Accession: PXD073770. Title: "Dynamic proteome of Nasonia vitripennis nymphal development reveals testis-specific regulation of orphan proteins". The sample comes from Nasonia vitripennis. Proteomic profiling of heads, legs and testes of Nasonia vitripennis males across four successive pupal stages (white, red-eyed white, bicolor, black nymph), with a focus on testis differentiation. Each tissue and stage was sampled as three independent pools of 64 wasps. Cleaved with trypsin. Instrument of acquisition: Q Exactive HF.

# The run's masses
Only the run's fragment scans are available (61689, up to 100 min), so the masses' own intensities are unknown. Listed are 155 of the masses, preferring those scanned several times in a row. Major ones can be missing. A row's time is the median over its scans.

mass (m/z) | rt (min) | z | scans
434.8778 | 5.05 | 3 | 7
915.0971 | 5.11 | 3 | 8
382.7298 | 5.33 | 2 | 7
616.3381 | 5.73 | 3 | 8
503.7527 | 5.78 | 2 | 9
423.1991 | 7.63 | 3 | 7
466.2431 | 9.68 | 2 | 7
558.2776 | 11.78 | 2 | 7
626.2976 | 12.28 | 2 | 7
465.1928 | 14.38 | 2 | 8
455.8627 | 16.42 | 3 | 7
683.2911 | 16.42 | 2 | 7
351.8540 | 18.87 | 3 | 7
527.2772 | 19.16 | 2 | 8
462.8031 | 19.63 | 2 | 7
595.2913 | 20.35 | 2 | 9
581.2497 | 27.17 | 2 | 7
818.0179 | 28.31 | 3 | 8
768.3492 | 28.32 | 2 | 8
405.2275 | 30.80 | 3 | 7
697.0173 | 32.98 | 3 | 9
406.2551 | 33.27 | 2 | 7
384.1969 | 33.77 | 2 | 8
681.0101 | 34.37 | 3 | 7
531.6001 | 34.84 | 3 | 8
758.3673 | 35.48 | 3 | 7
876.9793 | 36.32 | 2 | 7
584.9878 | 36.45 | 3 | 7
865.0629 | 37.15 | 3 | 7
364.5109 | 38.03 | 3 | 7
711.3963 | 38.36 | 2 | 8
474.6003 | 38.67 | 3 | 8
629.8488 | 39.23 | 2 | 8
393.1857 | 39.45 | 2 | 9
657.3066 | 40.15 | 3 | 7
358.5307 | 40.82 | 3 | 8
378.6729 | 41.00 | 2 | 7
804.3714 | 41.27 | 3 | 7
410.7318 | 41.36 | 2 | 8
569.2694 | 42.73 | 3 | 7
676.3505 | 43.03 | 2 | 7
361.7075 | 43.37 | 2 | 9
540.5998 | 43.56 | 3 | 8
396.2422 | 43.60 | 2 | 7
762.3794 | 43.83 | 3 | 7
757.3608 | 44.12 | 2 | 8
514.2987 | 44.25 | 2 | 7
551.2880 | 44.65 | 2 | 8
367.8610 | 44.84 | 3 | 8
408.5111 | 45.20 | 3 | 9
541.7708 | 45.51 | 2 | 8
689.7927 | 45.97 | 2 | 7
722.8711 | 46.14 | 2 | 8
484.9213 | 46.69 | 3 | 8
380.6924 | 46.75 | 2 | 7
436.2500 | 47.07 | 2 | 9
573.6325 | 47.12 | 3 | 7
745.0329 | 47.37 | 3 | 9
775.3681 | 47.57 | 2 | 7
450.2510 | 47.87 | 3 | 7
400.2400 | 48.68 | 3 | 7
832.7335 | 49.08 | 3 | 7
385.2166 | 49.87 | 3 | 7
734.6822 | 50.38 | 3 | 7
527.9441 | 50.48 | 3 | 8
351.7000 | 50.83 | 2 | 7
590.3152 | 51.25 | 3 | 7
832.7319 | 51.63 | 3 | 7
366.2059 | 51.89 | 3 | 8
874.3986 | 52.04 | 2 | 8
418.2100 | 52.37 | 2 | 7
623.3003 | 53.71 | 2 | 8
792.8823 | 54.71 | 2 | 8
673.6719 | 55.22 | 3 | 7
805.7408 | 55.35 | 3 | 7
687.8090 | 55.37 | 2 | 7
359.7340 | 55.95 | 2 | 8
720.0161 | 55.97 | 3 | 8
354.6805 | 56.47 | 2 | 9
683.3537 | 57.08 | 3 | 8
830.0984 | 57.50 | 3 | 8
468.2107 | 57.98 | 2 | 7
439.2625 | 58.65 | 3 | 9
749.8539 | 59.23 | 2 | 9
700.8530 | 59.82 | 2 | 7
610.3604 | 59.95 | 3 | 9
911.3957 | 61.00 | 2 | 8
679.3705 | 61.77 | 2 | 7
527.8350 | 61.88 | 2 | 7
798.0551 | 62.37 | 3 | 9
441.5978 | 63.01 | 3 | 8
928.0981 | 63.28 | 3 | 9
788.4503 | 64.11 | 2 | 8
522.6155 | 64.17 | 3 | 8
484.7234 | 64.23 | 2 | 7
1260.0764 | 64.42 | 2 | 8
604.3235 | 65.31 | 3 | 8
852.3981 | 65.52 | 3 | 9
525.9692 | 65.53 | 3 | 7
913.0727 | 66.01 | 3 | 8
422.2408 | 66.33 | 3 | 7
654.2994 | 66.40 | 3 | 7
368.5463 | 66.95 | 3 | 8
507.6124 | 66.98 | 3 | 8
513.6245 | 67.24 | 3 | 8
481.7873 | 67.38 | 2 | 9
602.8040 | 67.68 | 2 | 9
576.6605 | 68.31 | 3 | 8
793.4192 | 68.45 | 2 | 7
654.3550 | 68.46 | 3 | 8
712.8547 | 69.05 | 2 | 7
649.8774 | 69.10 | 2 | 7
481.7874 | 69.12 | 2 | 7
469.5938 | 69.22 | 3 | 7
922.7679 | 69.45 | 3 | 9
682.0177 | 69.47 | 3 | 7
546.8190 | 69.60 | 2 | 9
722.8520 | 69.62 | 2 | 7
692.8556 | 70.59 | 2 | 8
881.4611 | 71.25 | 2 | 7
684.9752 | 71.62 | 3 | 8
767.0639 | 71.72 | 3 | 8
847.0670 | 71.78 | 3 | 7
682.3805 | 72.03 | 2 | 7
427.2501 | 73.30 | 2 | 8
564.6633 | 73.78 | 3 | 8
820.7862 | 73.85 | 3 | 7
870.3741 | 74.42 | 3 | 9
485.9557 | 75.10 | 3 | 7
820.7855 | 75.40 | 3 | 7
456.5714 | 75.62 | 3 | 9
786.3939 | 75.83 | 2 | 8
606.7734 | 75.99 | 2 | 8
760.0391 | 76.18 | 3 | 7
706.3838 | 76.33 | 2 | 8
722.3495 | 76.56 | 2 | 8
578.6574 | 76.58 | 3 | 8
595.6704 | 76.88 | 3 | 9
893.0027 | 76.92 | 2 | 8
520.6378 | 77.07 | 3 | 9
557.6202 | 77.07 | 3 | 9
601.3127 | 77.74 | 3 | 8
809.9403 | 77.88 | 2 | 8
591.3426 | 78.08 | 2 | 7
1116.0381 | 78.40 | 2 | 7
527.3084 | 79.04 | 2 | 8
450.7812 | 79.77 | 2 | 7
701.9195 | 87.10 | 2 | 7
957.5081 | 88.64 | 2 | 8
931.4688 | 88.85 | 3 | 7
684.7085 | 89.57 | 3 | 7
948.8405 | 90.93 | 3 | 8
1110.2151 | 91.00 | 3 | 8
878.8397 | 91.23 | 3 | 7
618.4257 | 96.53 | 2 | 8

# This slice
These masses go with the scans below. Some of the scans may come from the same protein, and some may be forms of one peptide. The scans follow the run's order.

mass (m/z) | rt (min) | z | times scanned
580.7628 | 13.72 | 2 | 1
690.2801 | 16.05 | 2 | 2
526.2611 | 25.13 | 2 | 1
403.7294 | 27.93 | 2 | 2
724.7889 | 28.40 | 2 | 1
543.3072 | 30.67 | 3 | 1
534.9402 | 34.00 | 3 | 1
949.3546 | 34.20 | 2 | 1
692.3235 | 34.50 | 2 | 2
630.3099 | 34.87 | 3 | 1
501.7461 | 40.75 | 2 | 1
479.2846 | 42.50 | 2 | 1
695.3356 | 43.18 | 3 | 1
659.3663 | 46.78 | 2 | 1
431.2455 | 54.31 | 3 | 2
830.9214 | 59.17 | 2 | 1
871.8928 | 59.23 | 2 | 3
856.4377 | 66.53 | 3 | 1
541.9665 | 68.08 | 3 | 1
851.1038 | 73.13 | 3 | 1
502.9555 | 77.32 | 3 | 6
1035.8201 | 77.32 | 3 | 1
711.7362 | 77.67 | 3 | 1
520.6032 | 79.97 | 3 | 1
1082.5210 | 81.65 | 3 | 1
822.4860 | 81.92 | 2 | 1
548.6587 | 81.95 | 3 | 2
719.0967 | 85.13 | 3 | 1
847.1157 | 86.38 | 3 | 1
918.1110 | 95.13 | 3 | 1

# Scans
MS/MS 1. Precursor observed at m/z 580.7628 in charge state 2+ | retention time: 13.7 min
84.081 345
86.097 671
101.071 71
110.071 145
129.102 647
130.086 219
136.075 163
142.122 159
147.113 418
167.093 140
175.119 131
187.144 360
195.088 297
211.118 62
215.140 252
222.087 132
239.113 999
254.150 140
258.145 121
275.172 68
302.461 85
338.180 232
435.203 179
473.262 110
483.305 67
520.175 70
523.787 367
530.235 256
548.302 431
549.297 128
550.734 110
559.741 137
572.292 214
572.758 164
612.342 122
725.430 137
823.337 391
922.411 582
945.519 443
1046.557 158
Top hit: THVC(+57.02)DIC(+57.02)QK [99%]
Identified fragments: 239.113 (b2), 86.097 (imm L/I), 129.102 (y1-H2O), 922.411 (y7), 147.113 (y1), 823.337 (y6), 84.081 (imm K-NH3), 530.235 (y8++), 338.180 (b3), 130.086 (y1-NH3), 435.203 (y3), 110.071 (imm H), 258.145 (y2-NH3), 101.071 (imm Q), 275.172 (y2), 211.118 (a2)
Probably co-isolated: ITGYIEHAKK (2+, m/z 580.33): 215.140 (b2), 483.305 (y4), 612.342 (y5), 725.430 (y6), 945.519 (y8), 1046.557 (y9)

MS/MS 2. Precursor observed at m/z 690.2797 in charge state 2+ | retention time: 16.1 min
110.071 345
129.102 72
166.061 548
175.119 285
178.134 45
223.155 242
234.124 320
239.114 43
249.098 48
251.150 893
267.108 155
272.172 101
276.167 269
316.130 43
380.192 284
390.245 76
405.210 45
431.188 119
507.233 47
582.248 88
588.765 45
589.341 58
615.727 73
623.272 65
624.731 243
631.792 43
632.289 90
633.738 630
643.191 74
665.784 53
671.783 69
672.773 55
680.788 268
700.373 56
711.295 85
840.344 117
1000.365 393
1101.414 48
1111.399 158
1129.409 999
Top hit: no peptide assigned

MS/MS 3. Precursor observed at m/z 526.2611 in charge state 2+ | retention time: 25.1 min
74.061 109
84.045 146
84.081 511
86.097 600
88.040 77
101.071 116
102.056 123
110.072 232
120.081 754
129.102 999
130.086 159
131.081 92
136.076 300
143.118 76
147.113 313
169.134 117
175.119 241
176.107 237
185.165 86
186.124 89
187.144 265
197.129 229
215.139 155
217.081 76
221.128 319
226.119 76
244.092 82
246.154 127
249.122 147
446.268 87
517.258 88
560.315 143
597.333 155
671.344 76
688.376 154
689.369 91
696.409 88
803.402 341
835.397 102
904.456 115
Top hit: FTDQNSLAR [99%]
Identified fragments: 120.081 (imm F), 86.097 (imm L/I), 803.402 (y7), 221.128 (a2), 175.119 (y1), 688.376 (y6), 249.122 (b2), 84.045 (imm Q-NH3), 560.315 (y5), 246.154 (y2), 101.071 (imm Q), 904.456 (y8), 74.061 (imm T), 517.258 (prec-H2O++), 446.268 (y4), 88.040 (imm D), 671.344 (y6-NH3)

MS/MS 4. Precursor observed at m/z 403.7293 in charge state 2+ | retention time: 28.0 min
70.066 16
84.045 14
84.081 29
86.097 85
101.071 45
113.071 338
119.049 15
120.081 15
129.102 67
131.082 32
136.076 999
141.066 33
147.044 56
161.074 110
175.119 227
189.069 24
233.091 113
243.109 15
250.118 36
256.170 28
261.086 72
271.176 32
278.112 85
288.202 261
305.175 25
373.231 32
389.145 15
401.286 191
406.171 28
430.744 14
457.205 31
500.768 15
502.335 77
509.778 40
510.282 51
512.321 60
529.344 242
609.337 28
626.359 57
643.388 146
Top hit: not identified

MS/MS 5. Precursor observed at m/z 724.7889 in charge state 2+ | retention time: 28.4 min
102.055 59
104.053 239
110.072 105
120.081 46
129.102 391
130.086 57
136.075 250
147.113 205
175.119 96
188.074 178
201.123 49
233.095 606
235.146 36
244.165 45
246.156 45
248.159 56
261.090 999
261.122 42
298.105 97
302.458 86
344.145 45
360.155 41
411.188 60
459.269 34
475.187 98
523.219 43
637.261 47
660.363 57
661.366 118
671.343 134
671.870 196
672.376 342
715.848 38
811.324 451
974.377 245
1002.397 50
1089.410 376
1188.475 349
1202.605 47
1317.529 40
Top hit: MEVDYSSNC(+57.02)DTK [99%]
Identified fragments: 261.090 (b2), 233.095 (a2), 811.324 (y7), 129.102 (y1-H2O), 1089.410 (y9), 1188.475 (y10), 136.075 (imm Y), 974.377 (y8), 104.053 (imm M), 147.113 (y1), 475.187 (b4), 102.055 (imm E), 130.086 (y1-NH3), 248.159 (y2), 637.261 (y5), 344.145 (internal EVD), 523.219 (y4), 360.155 (b3), 1317.529 (y11)

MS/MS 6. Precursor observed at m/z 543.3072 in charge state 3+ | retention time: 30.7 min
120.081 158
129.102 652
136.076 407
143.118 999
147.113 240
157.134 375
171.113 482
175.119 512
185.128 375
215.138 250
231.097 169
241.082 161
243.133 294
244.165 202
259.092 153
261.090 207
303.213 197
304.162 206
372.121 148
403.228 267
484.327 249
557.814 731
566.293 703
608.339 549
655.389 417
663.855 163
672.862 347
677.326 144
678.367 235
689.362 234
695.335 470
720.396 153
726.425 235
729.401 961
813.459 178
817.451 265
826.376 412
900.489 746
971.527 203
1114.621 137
Top hit: AVLETPSIKADAEKR [99%]
Identified fragments: 143.118 (a2), 729.401 (y13++), 557.814 (y10++), 608.339 (y11++), 175.119 (y1), 171.113 (b2), 672.862 (y12++), 243.133 (internal LE), 817.451 (y7), 215.138 (internal LE-CO), 689.362 (y6), 303.213 (y2), 231.097 (internal ET), 663.855 (y12-H2O++), 720.396 (y13-H2O++), 1114.621 (y10)

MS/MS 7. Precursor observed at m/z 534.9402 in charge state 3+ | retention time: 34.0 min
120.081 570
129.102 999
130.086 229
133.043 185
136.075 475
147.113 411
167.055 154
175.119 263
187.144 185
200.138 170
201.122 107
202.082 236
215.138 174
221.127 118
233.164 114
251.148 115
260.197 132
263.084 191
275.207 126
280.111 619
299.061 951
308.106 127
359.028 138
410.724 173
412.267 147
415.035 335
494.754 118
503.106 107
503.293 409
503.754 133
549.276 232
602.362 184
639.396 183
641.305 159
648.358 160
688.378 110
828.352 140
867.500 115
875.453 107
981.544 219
Top hit: C(+57.02)FSNINDLNIHKK [99%]
Identified fragments: 129.102 (y1-H2O), 280.111 (a2), 120.081 (imm F), 147.113 (y1), 130.086 (y1-NH3), 981.544 (y8), 133.043 (a1), 639.396 (y5), 648.358 (y11++), 412.267 (y3), 308.106 (b2), 275.207 (y2), 867.500 (y7)

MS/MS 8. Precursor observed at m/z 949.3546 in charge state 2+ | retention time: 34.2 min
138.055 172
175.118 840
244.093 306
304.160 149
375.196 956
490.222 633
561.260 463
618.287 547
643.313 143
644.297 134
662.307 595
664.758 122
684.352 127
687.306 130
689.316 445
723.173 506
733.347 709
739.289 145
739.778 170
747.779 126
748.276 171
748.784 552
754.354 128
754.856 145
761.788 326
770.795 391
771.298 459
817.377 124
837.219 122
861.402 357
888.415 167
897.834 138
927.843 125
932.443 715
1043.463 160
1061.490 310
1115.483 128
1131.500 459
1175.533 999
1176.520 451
Top hit: unassigned

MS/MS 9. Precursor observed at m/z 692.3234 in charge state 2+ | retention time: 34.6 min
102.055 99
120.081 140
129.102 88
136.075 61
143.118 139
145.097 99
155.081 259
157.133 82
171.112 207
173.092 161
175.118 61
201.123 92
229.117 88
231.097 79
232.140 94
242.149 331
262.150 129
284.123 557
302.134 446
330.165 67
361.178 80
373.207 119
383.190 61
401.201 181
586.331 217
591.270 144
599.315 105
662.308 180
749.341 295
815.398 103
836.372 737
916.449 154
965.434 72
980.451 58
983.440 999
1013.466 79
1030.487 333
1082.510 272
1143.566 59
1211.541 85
Top hit: ATEVFSSATEEGR [99%]
Identified fragments: 983.440 (y9), 836.372 (y8), 284.123 (b3-H2O), 302.134 (b3), 749.341 (y7), 1082.510 (y10), 155.081 (b2-H2O), 401.201 (b4), 662.308 (y6), 173.092 (b2), 591.270 (y5), 120.081 (imm F), 373.207 (a4), 145.097 (a2), 102.055 (imm E), 232.140 (y2), 201.123 (internal EV-CO), 229.117 (internal EV), 1211.541 (y11), 361.178 (y3), 231.097 (internal TE), 965.434 (y9-H2O), 330.165 (internal TEV), 383.190 (b4-H2O), 175.118 (y1)
Probably co-isolated: AVAINTNDGPAVSR (2+, m/z 692.86): 171.112 (b2), 242.149 (b3), 262.150 (y2), 586.331 (y6), 815.398 (y8), 916.449 (y9), 1030.487 (y10), 1143.566 (y11)

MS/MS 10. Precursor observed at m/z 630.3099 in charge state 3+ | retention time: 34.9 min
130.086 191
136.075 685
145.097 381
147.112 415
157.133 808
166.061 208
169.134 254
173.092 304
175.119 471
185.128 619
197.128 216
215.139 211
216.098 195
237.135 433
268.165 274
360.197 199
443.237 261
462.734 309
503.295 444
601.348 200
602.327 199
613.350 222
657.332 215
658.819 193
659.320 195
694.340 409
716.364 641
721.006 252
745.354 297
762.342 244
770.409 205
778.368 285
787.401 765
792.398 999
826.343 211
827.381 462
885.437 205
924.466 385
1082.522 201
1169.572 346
Top hit: TAMEKRMHPSDVLSER selected as M+2 [65%] or EWIC(+57.02)M(+15.99)LAPRNEIANR [5%]
The evidence is split between these peptides.
Identified fragments (first sequence): 787.401 (y7-H2O), 175.119 (y1), 145.097 (a2), 173.092 (b2), 885.437 (y8-NH3), 1082.522 (b9)

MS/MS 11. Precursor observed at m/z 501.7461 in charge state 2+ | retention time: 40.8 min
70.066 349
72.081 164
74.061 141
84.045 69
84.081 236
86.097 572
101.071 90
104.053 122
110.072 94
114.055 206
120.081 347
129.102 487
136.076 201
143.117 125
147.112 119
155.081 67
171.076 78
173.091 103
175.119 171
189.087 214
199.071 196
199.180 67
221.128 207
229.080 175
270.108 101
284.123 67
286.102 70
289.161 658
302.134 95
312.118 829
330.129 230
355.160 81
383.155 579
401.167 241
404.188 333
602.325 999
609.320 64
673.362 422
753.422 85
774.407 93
Top hit: (+42.01)-ADTAVVDGGR [99%]
Identified fragments: 602.325 (y6), 312.118 (b3-H2O), 289.161 (y3), 383.155 (b4-H2O), 673.362 (y7), 404.188 (y4), 401.167 (b4), 330.129 (b3), 114.055 (b1), 229.080 (b2), 175.119 (y1), 72.081 (imm V), 74.061 (imm T), 173.091 (internal TA), 302.134 (a3), 774.407 (y8), 155.081 (internal TA-H2O)

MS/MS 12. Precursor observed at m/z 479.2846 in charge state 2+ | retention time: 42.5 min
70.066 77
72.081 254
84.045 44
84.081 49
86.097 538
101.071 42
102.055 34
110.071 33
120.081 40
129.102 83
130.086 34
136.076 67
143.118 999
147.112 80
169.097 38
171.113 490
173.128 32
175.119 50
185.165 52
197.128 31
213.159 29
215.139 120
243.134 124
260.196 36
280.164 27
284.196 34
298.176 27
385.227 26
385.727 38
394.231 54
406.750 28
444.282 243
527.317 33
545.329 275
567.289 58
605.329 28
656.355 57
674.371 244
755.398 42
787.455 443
Compared with scan 6, this peptide measures about 670.35 Da lighter. Shared peaks include that scan's b2. Shifted by that mass, divided by the ion's charge: that scan's y10 to 444.282 (y4 here), y13++ to 394.231 (y7++ here).
Top hit: AVLETPSIK [99%]
Identified fragments: 143.118 (a2), 86.097 (imm L/I), 171.113 (b2), 787.455 (y7), 545.329 (y5), 72.081 (imm V), 674.371 (y6), 444.282 (y4), 243.134 (internal LE), 215.139 (internal LE-CO), 129.102 (y1-H2O), 147.112 (y1), 70.066 (imm P), 656.355 (y6-H2O), 394.231 (y7++), 185.165 (internal VL-CO), 84.081 (imm K-NH3), 84.045 (imm E-H2O), 260.196 (y2), 102.055 (imm E), 284.196 (b3), 130.086 (y1-NH3), 527.317 (y5-H2O), 213.159 (internal VL), 298.176 (internal PSI), 280.164 (internal PSI-H2O), 385.227 (y7-H2O++)

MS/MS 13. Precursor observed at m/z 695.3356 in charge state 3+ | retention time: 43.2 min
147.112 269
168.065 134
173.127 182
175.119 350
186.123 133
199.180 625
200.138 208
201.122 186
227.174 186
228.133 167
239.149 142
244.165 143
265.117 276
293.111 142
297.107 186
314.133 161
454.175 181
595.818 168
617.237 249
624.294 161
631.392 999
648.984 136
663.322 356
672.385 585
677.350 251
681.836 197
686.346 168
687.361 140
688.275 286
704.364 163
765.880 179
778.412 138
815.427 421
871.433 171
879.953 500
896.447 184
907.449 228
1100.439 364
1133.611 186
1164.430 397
Top hit: no confident match

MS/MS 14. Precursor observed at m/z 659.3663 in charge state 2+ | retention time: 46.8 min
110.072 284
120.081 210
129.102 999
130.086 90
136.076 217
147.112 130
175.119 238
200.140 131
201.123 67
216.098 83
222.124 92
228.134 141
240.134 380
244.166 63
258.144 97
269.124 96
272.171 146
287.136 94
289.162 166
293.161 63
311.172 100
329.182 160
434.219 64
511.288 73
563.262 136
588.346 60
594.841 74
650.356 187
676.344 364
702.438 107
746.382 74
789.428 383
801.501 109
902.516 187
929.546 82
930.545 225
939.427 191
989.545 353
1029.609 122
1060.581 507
Top hit: EKASLILEQMR [99%]
Identified fragments: 1060.581 (y9), 789.428 (y6), 240.134 (b2-H2O), 676.344 (y5), 989.545 (y8), 175.119 (y1), 650.356 (prec-H2O++), 902.516 (y7), 329.182 (b3), 563.262 (y4), 200.140 (internal KA), 311.172 (b3-H2O), 258.144 (b2), 594.841 (y10++), 511.288 (b5-H2O), 201.123 (internal SL), 434.219 (y3)
Probably co-isolated: GGTAVEVIKDAVR (2+, m/z 657.87): 216.098 (b3), 287.136 (b4), 588.346 (y5), 929.546 (y8)

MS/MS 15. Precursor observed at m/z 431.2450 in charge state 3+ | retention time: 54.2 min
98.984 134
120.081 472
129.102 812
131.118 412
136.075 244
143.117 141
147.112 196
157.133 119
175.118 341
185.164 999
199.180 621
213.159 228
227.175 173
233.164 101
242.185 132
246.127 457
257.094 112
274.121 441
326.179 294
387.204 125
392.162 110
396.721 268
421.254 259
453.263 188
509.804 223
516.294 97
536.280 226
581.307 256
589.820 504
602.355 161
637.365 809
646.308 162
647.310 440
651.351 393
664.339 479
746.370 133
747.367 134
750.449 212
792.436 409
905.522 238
Top hit: LC(+57.02)LLKQDFVR [99%]
Identified fragments: 199.180 (internal LL-CO), 589.820 (y9++), 664.339 (y5), 120.081 (imm F), 246.127 (a2), 274.121 (b2), 647.310 (y5-NH3), 792.436 (y6), 175.118 (y1), 396.721 (y6++), 421.254 (y3), 581.307 (y9-NH3++), 905.522 (y7), 536.280 (y4), 509.804 (y8++), 453.263 (y7++), 227.175 (internal LL), 242.185 (internal LK), 387.204 (b3)

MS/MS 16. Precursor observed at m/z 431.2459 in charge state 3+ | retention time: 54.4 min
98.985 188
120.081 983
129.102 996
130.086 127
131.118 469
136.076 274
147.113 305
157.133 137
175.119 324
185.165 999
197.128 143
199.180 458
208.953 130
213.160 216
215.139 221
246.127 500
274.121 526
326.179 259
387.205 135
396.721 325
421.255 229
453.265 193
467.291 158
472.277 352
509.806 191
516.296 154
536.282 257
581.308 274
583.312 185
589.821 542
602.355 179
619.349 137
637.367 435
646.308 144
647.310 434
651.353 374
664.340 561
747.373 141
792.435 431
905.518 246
The same precursor as scan 15 and at about the same time. Recurring here: that scan's y4, y5, y6, y6++, y7, y7++, y8++ and y9++.
Top hit: LC(+57.02)LLKQDFVR [99%]
Identified fragments: 120.081 (imm F), 664.340 (y5), 589.821 (y9++), 274.121 (b2), 246.127 (a2), 647.310 (y5-NH3), 792.435 (y6), 396.721 (y6++), 175.119 (y1), 581.308 (y9-NH3++), 536.282 (y4), 905.518 (y7), 421.255 (y3), 453.265 (y7++), 509.806 (y8++), 387.205 (b3)

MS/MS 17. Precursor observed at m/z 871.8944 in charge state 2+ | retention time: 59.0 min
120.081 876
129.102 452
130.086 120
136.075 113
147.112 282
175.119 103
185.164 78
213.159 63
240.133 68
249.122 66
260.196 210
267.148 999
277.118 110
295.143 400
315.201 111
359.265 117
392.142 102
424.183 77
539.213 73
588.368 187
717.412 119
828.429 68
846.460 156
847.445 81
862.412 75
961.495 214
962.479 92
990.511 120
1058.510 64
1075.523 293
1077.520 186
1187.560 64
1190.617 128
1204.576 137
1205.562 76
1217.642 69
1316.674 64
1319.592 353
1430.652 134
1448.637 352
Top hit: FFEDENDEETQVLK [99%]
Identified fragments: 267.148 (a2), 120.081 (imm F), 129.102 (y1-H2O), 295.143 (b2), 1319.592 (y11), 1448.637 (y12), 1075.523 (y9), 147.112 (y1), 260.196 (y2), 588.368 (y5), 846.460 (y7), 1204.576 (y10), 130.086 (y1-NH3), 717.412 (y6), 359.265 (y3), 277.118 (internal FE), 392.142 (internal FED), 185.164 (internal VL-CO), 424.183 (b3), 539.213 (b4), 249.122 (internal FE-CO), 213.159 (internal VL)

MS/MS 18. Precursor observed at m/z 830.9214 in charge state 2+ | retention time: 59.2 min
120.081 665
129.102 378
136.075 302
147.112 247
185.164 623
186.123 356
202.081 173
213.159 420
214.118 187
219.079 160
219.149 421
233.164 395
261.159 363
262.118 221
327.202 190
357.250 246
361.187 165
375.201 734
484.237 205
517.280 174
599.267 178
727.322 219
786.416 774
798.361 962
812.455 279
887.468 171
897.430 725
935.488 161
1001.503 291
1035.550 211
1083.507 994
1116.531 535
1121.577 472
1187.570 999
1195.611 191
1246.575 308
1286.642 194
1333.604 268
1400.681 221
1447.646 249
Top hit: IFNVADNTPATC(+57.02)PLK [99%]
Identified fragments: 1187.570 (y11), 786.416 (y7), 375.201 (b3), 120.081 (imm F), 1116.531 (y10), 233.164 (a2), 129.102 (y1-H2O), 261.159 (b2), 1001.503 (y9), 147.112 (y1), 357.250 (y3), 1400.681 (y13), 1286.642 (y12), 517.280 (y4), 887.468 (y8), 361.187 (internal FNV)

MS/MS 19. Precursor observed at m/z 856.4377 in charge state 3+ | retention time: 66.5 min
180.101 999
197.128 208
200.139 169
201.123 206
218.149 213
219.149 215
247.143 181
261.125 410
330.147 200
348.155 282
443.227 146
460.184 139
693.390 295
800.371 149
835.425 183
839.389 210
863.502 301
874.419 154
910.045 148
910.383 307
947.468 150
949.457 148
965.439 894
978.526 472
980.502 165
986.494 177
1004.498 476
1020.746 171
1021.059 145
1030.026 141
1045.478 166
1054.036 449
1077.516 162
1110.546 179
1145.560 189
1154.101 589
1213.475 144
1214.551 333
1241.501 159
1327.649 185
Top hit: LM(+15.99)SLVNNTTHLIHQEEMLASAKA [90%]
Identified fragments: 180.101 (y4-NH3++), 1154.101 (y21++), 1004.498 (b17++), 1054.036 (y19++), 261.125 (b2), 1214.551 (y11), 348.155 (b3), 218.149 (y2), 197.128 (b2-CH4SO), 201.123 (y2-NH3), 330.147 (b3-H2O), 1145.560 (y21-NH3++), 1327.649 (y12), 1110.546 (y20++), 200.139 (y2-H2O), 1077.516 (y10), 947.468 (y17++), 949.457 (y9), 443.227 (b4-H2O)

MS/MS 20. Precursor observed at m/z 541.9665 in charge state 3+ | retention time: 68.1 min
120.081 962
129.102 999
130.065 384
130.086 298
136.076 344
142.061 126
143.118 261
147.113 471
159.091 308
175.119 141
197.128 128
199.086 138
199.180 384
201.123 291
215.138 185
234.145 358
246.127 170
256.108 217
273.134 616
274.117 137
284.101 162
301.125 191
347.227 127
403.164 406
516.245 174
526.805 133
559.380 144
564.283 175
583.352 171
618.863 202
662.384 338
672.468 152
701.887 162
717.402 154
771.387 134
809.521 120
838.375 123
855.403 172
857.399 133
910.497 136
Top hit: NWSALNEHIVLLSK [99%]
Identified fragments: 129.102 (y1-H2O), 273.134 (a2), 147.113 (y1), 234.145 (y2), 662.384 (y12++), 159.091 (imm W), 130.086 (y1-NH3), 618.863 (y11++), 301.125 (b2), 583.352 (y10++), 284.101 (b2-NH3), 672.468 (y6), 559.380 (y5), 526.805 (y9++), 347.227 (y3), 809.521 (y7)

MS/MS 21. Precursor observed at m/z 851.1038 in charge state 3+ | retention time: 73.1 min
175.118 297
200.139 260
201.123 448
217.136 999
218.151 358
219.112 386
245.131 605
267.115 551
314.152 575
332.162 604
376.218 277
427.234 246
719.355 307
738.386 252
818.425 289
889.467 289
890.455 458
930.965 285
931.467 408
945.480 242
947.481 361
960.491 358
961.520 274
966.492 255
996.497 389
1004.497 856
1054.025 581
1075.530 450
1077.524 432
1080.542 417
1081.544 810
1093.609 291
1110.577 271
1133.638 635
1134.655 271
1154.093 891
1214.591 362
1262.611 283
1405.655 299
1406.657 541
Compared with scan 19, this peptide measures about 16.00 Da lighter. Recurring here: that scan's y2, y10, y17++, y19++ and y21++. Shifted by that mass, divided by the ion's charge: scan 19's b2 to 245.131, b3 to 332.162, b17++ to 996.497.
Top hit: LMSLVNNTTHLIHQEEMLASAKA [99%]
Identified fragments: 217.136 (a2), 1154.093 (y21++), 1004.497 (y18++), 245.131 (b2), 332.162 (b3), 1054.025 (y19++), 314.152 (b3-H2O), 890.455 (y16++), 201.123 (y2-NH3), 1077.524 (y10), 931.467 (y9-H2O), 996.497 (b17++), 1214.591 (y11), 947.481 (y17++), 218.151 (y2), 930.965 (b16++), 376.218 (y4), 1110.577 (y20++), 200.139 (y2-H2O), 427.234 (b4-H2O)

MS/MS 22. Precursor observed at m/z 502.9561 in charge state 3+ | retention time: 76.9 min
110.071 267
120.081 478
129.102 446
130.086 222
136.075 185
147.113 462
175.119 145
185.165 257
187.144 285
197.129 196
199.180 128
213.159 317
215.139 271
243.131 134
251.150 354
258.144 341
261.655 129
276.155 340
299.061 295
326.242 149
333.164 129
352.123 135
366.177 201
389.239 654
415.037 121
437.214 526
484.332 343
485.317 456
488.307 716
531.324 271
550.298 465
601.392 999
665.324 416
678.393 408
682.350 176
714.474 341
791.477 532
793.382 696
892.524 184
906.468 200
Top hit: LHDALDQLLVLEK [99%]
Identified fragments: 601.392 (y5), 488.307 (y4), 793.382 (b7), 389.239 (y3), 437.214 (b4), 550.298 (b5), 147.113 (y1), 129.102 (y1-H2O), 665.324 (b6), 251.150 (b2), 714.474 (y6), 258.144 (y2-H2O), 276.155 (y2), 213.159 (internal LV), 110.071 (imm H), 185.165 (internal LV-CO), 130.086 (y1-NH3), 366.177 (b3), 906.468 (b8), 326.242 (internal LLV), 333.164 (b6++)
Probably co-isolated: ITLFSGLVR (2+, m/z 503.31): 175.119 (y1), 215.139 (b2), 531.324 (y5), 678.393 (y6), 791.477 (y7), 892.524 (y8)

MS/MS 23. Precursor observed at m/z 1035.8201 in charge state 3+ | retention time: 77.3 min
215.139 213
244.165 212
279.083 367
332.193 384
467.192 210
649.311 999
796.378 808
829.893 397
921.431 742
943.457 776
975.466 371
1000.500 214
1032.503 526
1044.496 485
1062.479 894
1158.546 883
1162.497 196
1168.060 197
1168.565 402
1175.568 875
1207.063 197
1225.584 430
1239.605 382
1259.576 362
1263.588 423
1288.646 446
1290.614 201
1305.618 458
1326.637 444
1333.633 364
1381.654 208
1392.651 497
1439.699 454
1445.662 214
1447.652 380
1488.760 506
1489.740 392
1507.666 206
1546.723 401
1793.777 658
Top hit: LNDPSQDDDDSTVTISLIISEDENGQKR selected as M+1 [55%] or LN(+0.98)DPSQDDDDSTVTISLIISEDENGQKR [35%]
Either deamidation, or the instrument picked a heavier isotope.
Identified fragments (first sequence): 1062.479 (y9), 1158.546 (y10-NH3), 1175.568 (y10), 921.431 (y25+++), 1488.760 (y13), 1288.646 (y11), 1225.584 (y22++), 1168.565 (y21++ 13C), 975.466 (y8), 1381.654 (y25++), 1168.060 (y21++)

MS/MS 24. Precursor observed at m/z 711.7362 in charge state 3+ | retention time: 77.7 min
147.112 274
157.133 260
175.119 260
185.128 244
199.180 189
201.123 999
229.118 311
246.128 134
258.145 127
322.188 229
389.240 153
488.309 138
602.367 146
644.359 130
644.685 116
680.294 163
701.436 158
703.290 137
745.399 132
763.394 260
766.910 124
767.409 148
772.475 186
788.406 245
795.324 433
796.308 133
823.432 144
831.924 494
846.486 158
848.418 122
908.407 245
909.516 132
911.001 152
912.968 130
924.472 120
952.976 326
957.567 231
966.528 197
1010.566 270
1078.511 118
Against scan 22, the neutral mass is about 626.34 Da heavier. Shared peaks include that scan's y1, y3 and y4.
Top hit: LAQEGKLHDALDQLLVLEK [99%]
Identified fragments: 147.112 (y1), 1010.566 (y18++), 157.133 (a2), 185.128 (b2), 957.567 (y8), 966.528 (y17-NH3++), 846.486 (y15++), 389.240 (y3), 911.001 (y16++), 767.409 (b14++ 13C), 488.309 (y4), 258.145 (y2-H2O), 766.910 (b14++)

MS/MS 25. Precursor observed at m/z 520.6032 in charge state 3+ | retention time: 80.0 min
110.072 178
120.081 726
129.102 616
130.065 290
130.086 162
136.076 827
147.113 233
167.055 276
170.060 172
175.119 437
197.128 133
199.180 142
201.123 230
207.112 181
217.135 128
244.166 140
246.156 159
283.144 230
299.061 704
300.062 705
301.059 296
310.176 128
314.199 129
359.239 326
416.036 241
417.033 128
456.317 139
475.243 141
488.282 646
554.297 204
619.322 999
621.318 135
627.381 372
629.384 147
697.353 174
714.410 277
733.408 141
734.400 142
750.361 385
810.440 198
Top hit: LKYYELMMELAR [99%]
Identified fragments: 619.322 (y5), 136.076 (imm Y), 488.282 (y4), 175.119 (y1), 750.361 (y6), 359.239 (y3), 810.440 (b6), 697.353 (b5), 246.156 (y2)

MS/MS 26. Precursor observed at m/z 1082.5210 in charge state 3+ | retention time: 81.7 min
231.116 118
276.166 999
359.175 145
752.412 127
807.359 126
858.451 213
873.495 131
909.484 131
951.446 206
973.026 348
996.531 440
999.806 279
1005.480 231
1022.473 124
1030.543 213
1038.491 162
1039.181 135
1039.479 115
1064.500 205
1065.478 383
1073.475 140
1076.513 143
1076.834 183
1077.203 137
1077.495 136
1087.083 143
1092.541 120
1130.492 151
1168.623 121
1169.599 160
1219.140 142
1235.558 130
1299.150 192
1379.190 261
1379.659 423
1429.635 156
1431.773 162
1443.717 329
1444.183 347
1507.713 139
Top hit: MVQEC(+57.02)C(+57.02)TYIDKTPDRETMIELIETLR selected as M+1 [90%]
Identified fragments: 973.026 (y16++), 1005.480 (y24+++), 1030.543 (y17++), 858.451 (y14++), 1299.150 (y21++), 359.175 (b3), 1076.513 (prec-NH3+++), 1087.083 (y18++), 1219.140 (y20++), 1507.713 (y24++), 873.495 (y7), 752.412 (y12++), 1168.623 (y19++), 231.116 (b2)

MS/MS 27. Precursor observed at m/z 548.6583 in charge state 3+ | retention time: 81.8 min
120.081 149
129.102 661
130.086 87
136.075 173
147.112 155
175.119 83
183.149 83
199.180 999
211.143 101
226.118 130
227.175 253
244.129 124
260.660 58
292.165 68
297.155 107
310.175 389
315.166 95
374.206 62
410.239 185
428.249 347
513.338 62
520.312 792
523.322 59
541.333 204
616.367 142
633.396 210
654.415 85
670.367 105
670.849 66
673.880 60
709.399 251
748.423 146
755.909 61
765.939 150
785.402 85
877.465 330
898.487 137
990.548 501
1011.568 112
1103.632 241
Top hit: LLADKLLEDIPIYK [99%]
Identified fragments: 199.180 (a2), 520.312 (y4), 129.102 (y1-H2O), 990.548 (y8), 310.175 (y2), 428.249 (internal LADK), 877.465 (y7), 227.175 (b2), 709.399 (y12++), 1103.632 (y9), 633.396 (y5), 541.333 (b5), 136.075 (imm Y), 147.112 (y1), 765.939 (y13++), 748.423 (y6), 616.367 (y10++), 244.129 (internal DK), 1011.568 (b9), 211.143 (internal IP), 315.166 (internal ADK), 130.086 (y1-NH3), 654.415 (b6), 183.149 (internal IP-CO), 292.165 (y2-H2O), 513.338 (a5), 374.206 (internal PIY), 673.880 (y11++), 523.322 (b5-H2O), 260.660 (y4++)

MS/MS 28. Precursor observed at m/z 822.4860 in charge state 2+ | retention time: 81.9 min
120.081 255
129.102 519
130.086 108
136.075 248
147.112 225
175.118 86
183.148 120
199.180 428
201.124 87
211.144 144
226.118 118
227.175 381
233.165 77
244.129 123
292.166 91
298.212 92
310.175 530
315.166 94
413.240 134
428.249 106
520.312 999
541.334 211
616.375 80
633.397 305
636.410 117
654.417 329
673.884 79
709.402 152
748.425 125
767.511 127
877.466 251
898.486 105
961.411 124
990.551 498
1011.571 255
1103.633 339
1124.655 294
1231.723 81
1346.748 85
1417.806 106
Same neutral mass as scan 27, in a different charge state and at about the same time. Shared peaks include scan 27's y4, y5, y6, y7, y8, y9, y11++ and y12++.
Top hit: LLADKLLEDIPIYK [99%]
Identified fragments: 520.312 (y4), 310.175 (y2), 129.102 (y1-H2O), 990.551 (y8), 199.180 (a2), 227.175 (b2), 1103.633 (y9), 654.417 (b6), 633.397 (y5), 1124.655 (b10), 1011.571 (b9), 877.466 (y7), 136.075 (imm Y), 147.112 (y1), 541.334 (b5), 709.402 (y12++), 211.144 (internal IP), 413.240 (b4), 748.425 (y6), 244.129 (internal DK), 183.148 (internal IP-CO), 636.410 (b6-H2O), 130.086 (y1-NH3), 428.249 (internal LADK), 315.166 (internal ADK), 298.212 (b3), 292.166 (y2-H2O), 1346.748 (y11), 1231.723 (y10), 673.884 (y11++)

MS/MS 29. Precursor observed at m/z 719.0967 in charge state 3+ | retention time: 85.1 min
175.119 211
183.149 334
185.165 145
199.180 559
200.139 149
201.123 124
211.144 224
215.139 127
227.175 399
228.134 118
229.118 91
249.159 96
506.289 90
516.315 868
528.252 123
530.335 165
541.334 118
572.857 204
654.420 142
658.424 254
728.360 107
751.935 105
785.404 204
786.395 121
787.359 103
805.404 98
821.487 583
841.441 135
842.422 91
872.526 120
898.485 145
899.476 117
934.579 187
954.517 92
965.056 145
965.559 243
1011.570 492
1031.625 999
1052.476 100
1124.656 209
Relative to scan 28, this peptide measures about 511.31 Da heavier. Recurring here: scan 28's b2, b5, b6, b9 and b10. Shifted by that mass, divided by the ion's charge: that scan's y1 to 658.424 (y5 here), y2 to 821.487 (y6 here), y4 to 1031.625 (y8 here), y12++ to 965.056 (y16++ here).
Top hit: LLADKLLEDIPIYKELLR [99%]
Identified fragments: 1031.625 (y8), 516.315 (y8++), 821.487 (y6), 199.180 (a2), 1011.570 (b9), 227.175 (b2), 183.149 (internal IP-CO), 658.424 (y5), 965.559 (y16++ 13C), 211.144 (internal IP), 175.119 (y1), 1124.656 (b10), 572.857 (y9++), 934.579 (y7), 530.335 (y4), 965.056 (y16++), 654.420 (b6), 201.123 (internal DI-CO), 541.334 (b5), 229.118 (internal DI), 506.289 (b9++)

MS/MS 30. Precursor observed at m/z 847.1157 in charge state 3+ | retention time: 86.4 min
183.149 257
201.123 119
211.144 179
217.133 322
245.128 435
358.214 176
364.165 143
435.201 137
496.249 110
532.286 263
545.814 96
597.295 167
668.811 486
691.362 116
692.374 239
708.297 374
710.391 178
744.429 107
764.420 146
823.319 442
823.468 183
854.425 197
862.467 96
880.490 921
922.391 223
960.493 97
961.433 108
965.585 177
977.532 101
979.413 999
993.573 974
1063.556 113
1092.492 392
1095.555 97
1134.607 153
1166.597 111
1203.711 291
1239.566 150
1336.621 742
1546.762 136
Top hit: TSVHATILGIPLPFIGVDGTDAC(+57.02)GK [99%]
Identified fragments: 979.413 (y10), 993.573 (b10), 880.490 (b9), 1336.621 (y13), 668.811 (y13++), 823.319 (y8), 245.128 (internal PF), 1092.492 (y11), 708.297 (y7), 217.133 (internal PF-CO), 1203.711 (b12), 183.149 (internal IP-CO), 692.374 (b7-H2O), 922.391 (y9), 823.468 (b8), 211.144 (internal IP), 710.391 (b7), 358.214 (internal LPF), 597.295 (b6), 1239.566 (y12), 364.165 (y3), 435.201 (y4), 1546.762 (y15), 496.249 (b5), 545.814 (b11++), 862.467 (b9-H2O)

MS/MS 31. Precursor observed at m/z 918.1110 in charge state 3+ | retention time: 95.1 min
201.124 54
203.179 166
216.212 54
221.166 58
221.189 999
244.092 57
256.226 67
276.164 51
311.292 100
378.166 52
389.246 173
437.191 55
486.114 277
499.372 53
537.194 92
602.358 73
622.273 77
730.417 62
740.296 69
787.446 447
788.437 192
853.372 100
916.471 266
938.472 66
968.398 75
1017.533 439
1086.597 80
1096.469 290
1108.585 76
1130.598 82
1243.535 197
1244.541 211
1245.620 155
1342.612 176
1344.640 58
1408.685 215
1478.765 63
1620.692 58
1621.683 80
Top hit: no confident match

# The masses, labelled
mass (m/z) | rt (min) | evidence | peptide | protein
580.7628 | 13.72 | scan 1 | THVC(+57.02)DIC(+57.02)QK | C2H2-type domain-containing protein (A0A7M7GCC8)
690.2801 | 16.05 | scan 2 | unknown | -
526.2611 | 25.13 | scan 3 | FTDQNSLAR | C2H2-type domain-containing protein (A0A7M7GCC8)
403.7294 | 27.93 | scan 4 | unknown | -
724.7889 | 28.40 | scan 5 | MEVDYSSNC(+57.02)DTK | PCI domain-containing protein (A0A7M7G9N7)
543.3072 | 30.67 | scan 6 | AVLETPSIKADAEKR | PCI domain-containing protein (A0A7M7G9N7)
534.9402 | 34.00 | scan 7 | C(+57.02)FSNINDLNIHKK | C2H2-type domain-containing protein (A0A7M7GCC8)
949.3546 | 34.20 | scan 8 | unknown | -
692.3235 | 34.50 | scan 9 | ATEVFSSATEEGR | PCI domain-containing protein (A0A7M7G9N7)
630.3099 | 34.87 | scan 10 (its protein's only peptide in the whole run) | TAMEKRMHPSDVLSER selected as M+2 (uncertain) | Caseinolytic peptidase B protein homolog (A0A7M7H3R7), if the peptide is right (rests on one peptide)
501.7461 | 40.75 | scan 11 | (+42.01)-ADTAVVDGGR | PCI domain-containing protein (A0A7M7G9N7)
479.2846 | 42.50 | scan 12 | AVLETPSIK | PCI domain-containing protein (A0A7M7G9N7)
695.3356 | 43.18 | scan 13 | unknown | -
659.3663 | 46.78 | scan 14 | EKASLILEQMR | PCI domain-containing protein (A0A7M7G9N7)
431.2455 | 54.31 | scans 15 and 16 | LC(+57.02)LLKQDFVR | PCI domain-containing protein (A0A7M7G9N7)
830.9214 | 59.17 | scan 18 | IFNVADNTPATC(+57.02)PLK | MD-2-related lipid-recognition domain-containing protein (A0A7M7G358)
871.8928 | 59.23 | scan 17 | FFEDENDEETQVLK | PCI domain-containing protein (A0A7M7G9N7)
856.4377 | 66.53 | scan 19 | LM(+15.99)SLVNNTTHLIHQEEMLASAKA | PCI domain-containing protein (A0A7M7G9N7)
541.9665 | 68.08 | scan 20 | NWSALNEHIVLLSK | PCI domain-containing protein (A0A7M7G9N7)
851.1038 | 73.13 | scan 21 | LMSLVNNTTHLIHQEEMLASAKA | PCI domain-containing protein (A0A7M7G9N7)
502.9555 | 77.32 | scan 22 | LHDALDQLLVLEK | PCI domain-containing protein (A0A7M7G9N7)
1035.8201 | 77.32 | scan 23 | LNDPSQDDDDSTVTISLIISEDENGQKR selected as M+1 (uncertain) | C2H2-type domain-containing protein (A0A7M7GCC8)
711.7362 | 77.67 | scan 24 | LAQEGKLHDALDQLLVLEK | PCI domain-containing protein (A0A7M7G9N7)
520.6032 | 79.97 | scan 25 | LKYYELMMELAR | PCI domain-containing protein (A0A7M7G9N7)
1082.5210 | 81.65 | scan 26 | MVQEC(+57.02)C(+57.02)TYIDKTPDRETMIELIETLR selected as M+1 | PCI domain-containing protein (A0A7M7G9N7)
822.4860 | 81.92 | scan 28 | LLADKLLEDIPIYK | PCI domain-containing protein (A0A7M7G9N7)
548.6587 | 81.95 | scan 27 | LLADKLLEDIPIYK | PCI domain-containing protein (A0A7M7G9N7)
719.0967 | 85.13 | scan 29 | LLADKLLEDIPIYKELLR | PCI domain-containing protein (A0A7M7G9N7)
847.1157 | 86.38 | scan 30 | TSVHATILGIPLPFIGVDGTDAC(+57.02)GK | MD-2-related lipid-recognition domain-containing protein (A0A7M7G358)
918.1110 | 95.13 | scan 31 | unknown | -

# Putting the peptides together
- Scans 1, 3, 7 and 23: 4 peptides of C2H2-type domain-containing protein (100679365, A0A7M7GCC8). These scans cover residues 384-411, 465-473 and 542-563 of its 683 residues.
- Scans 5, 6, 9, 11, 12, 14, 15, 16, 17, 19, 20, 21, 22, 24, 25, 26, 27, 28 and 29: 16 peptides of PCI domain-containing protein (100115111, A0A7M7G9N7). These scans cover residues 2-11, 15-26, 33-51, 78-91, 103-128, 180-200, 212-237, 251-265, 292-309, 332-344 and 431-453 of its 453 residues.
- Scans 18 and 30: 2 peptides of MD-2-related lipid-recognition domain-containing protein (100120887, A0A7M7G358). These scans cover residues 73-112 of its 157 residues.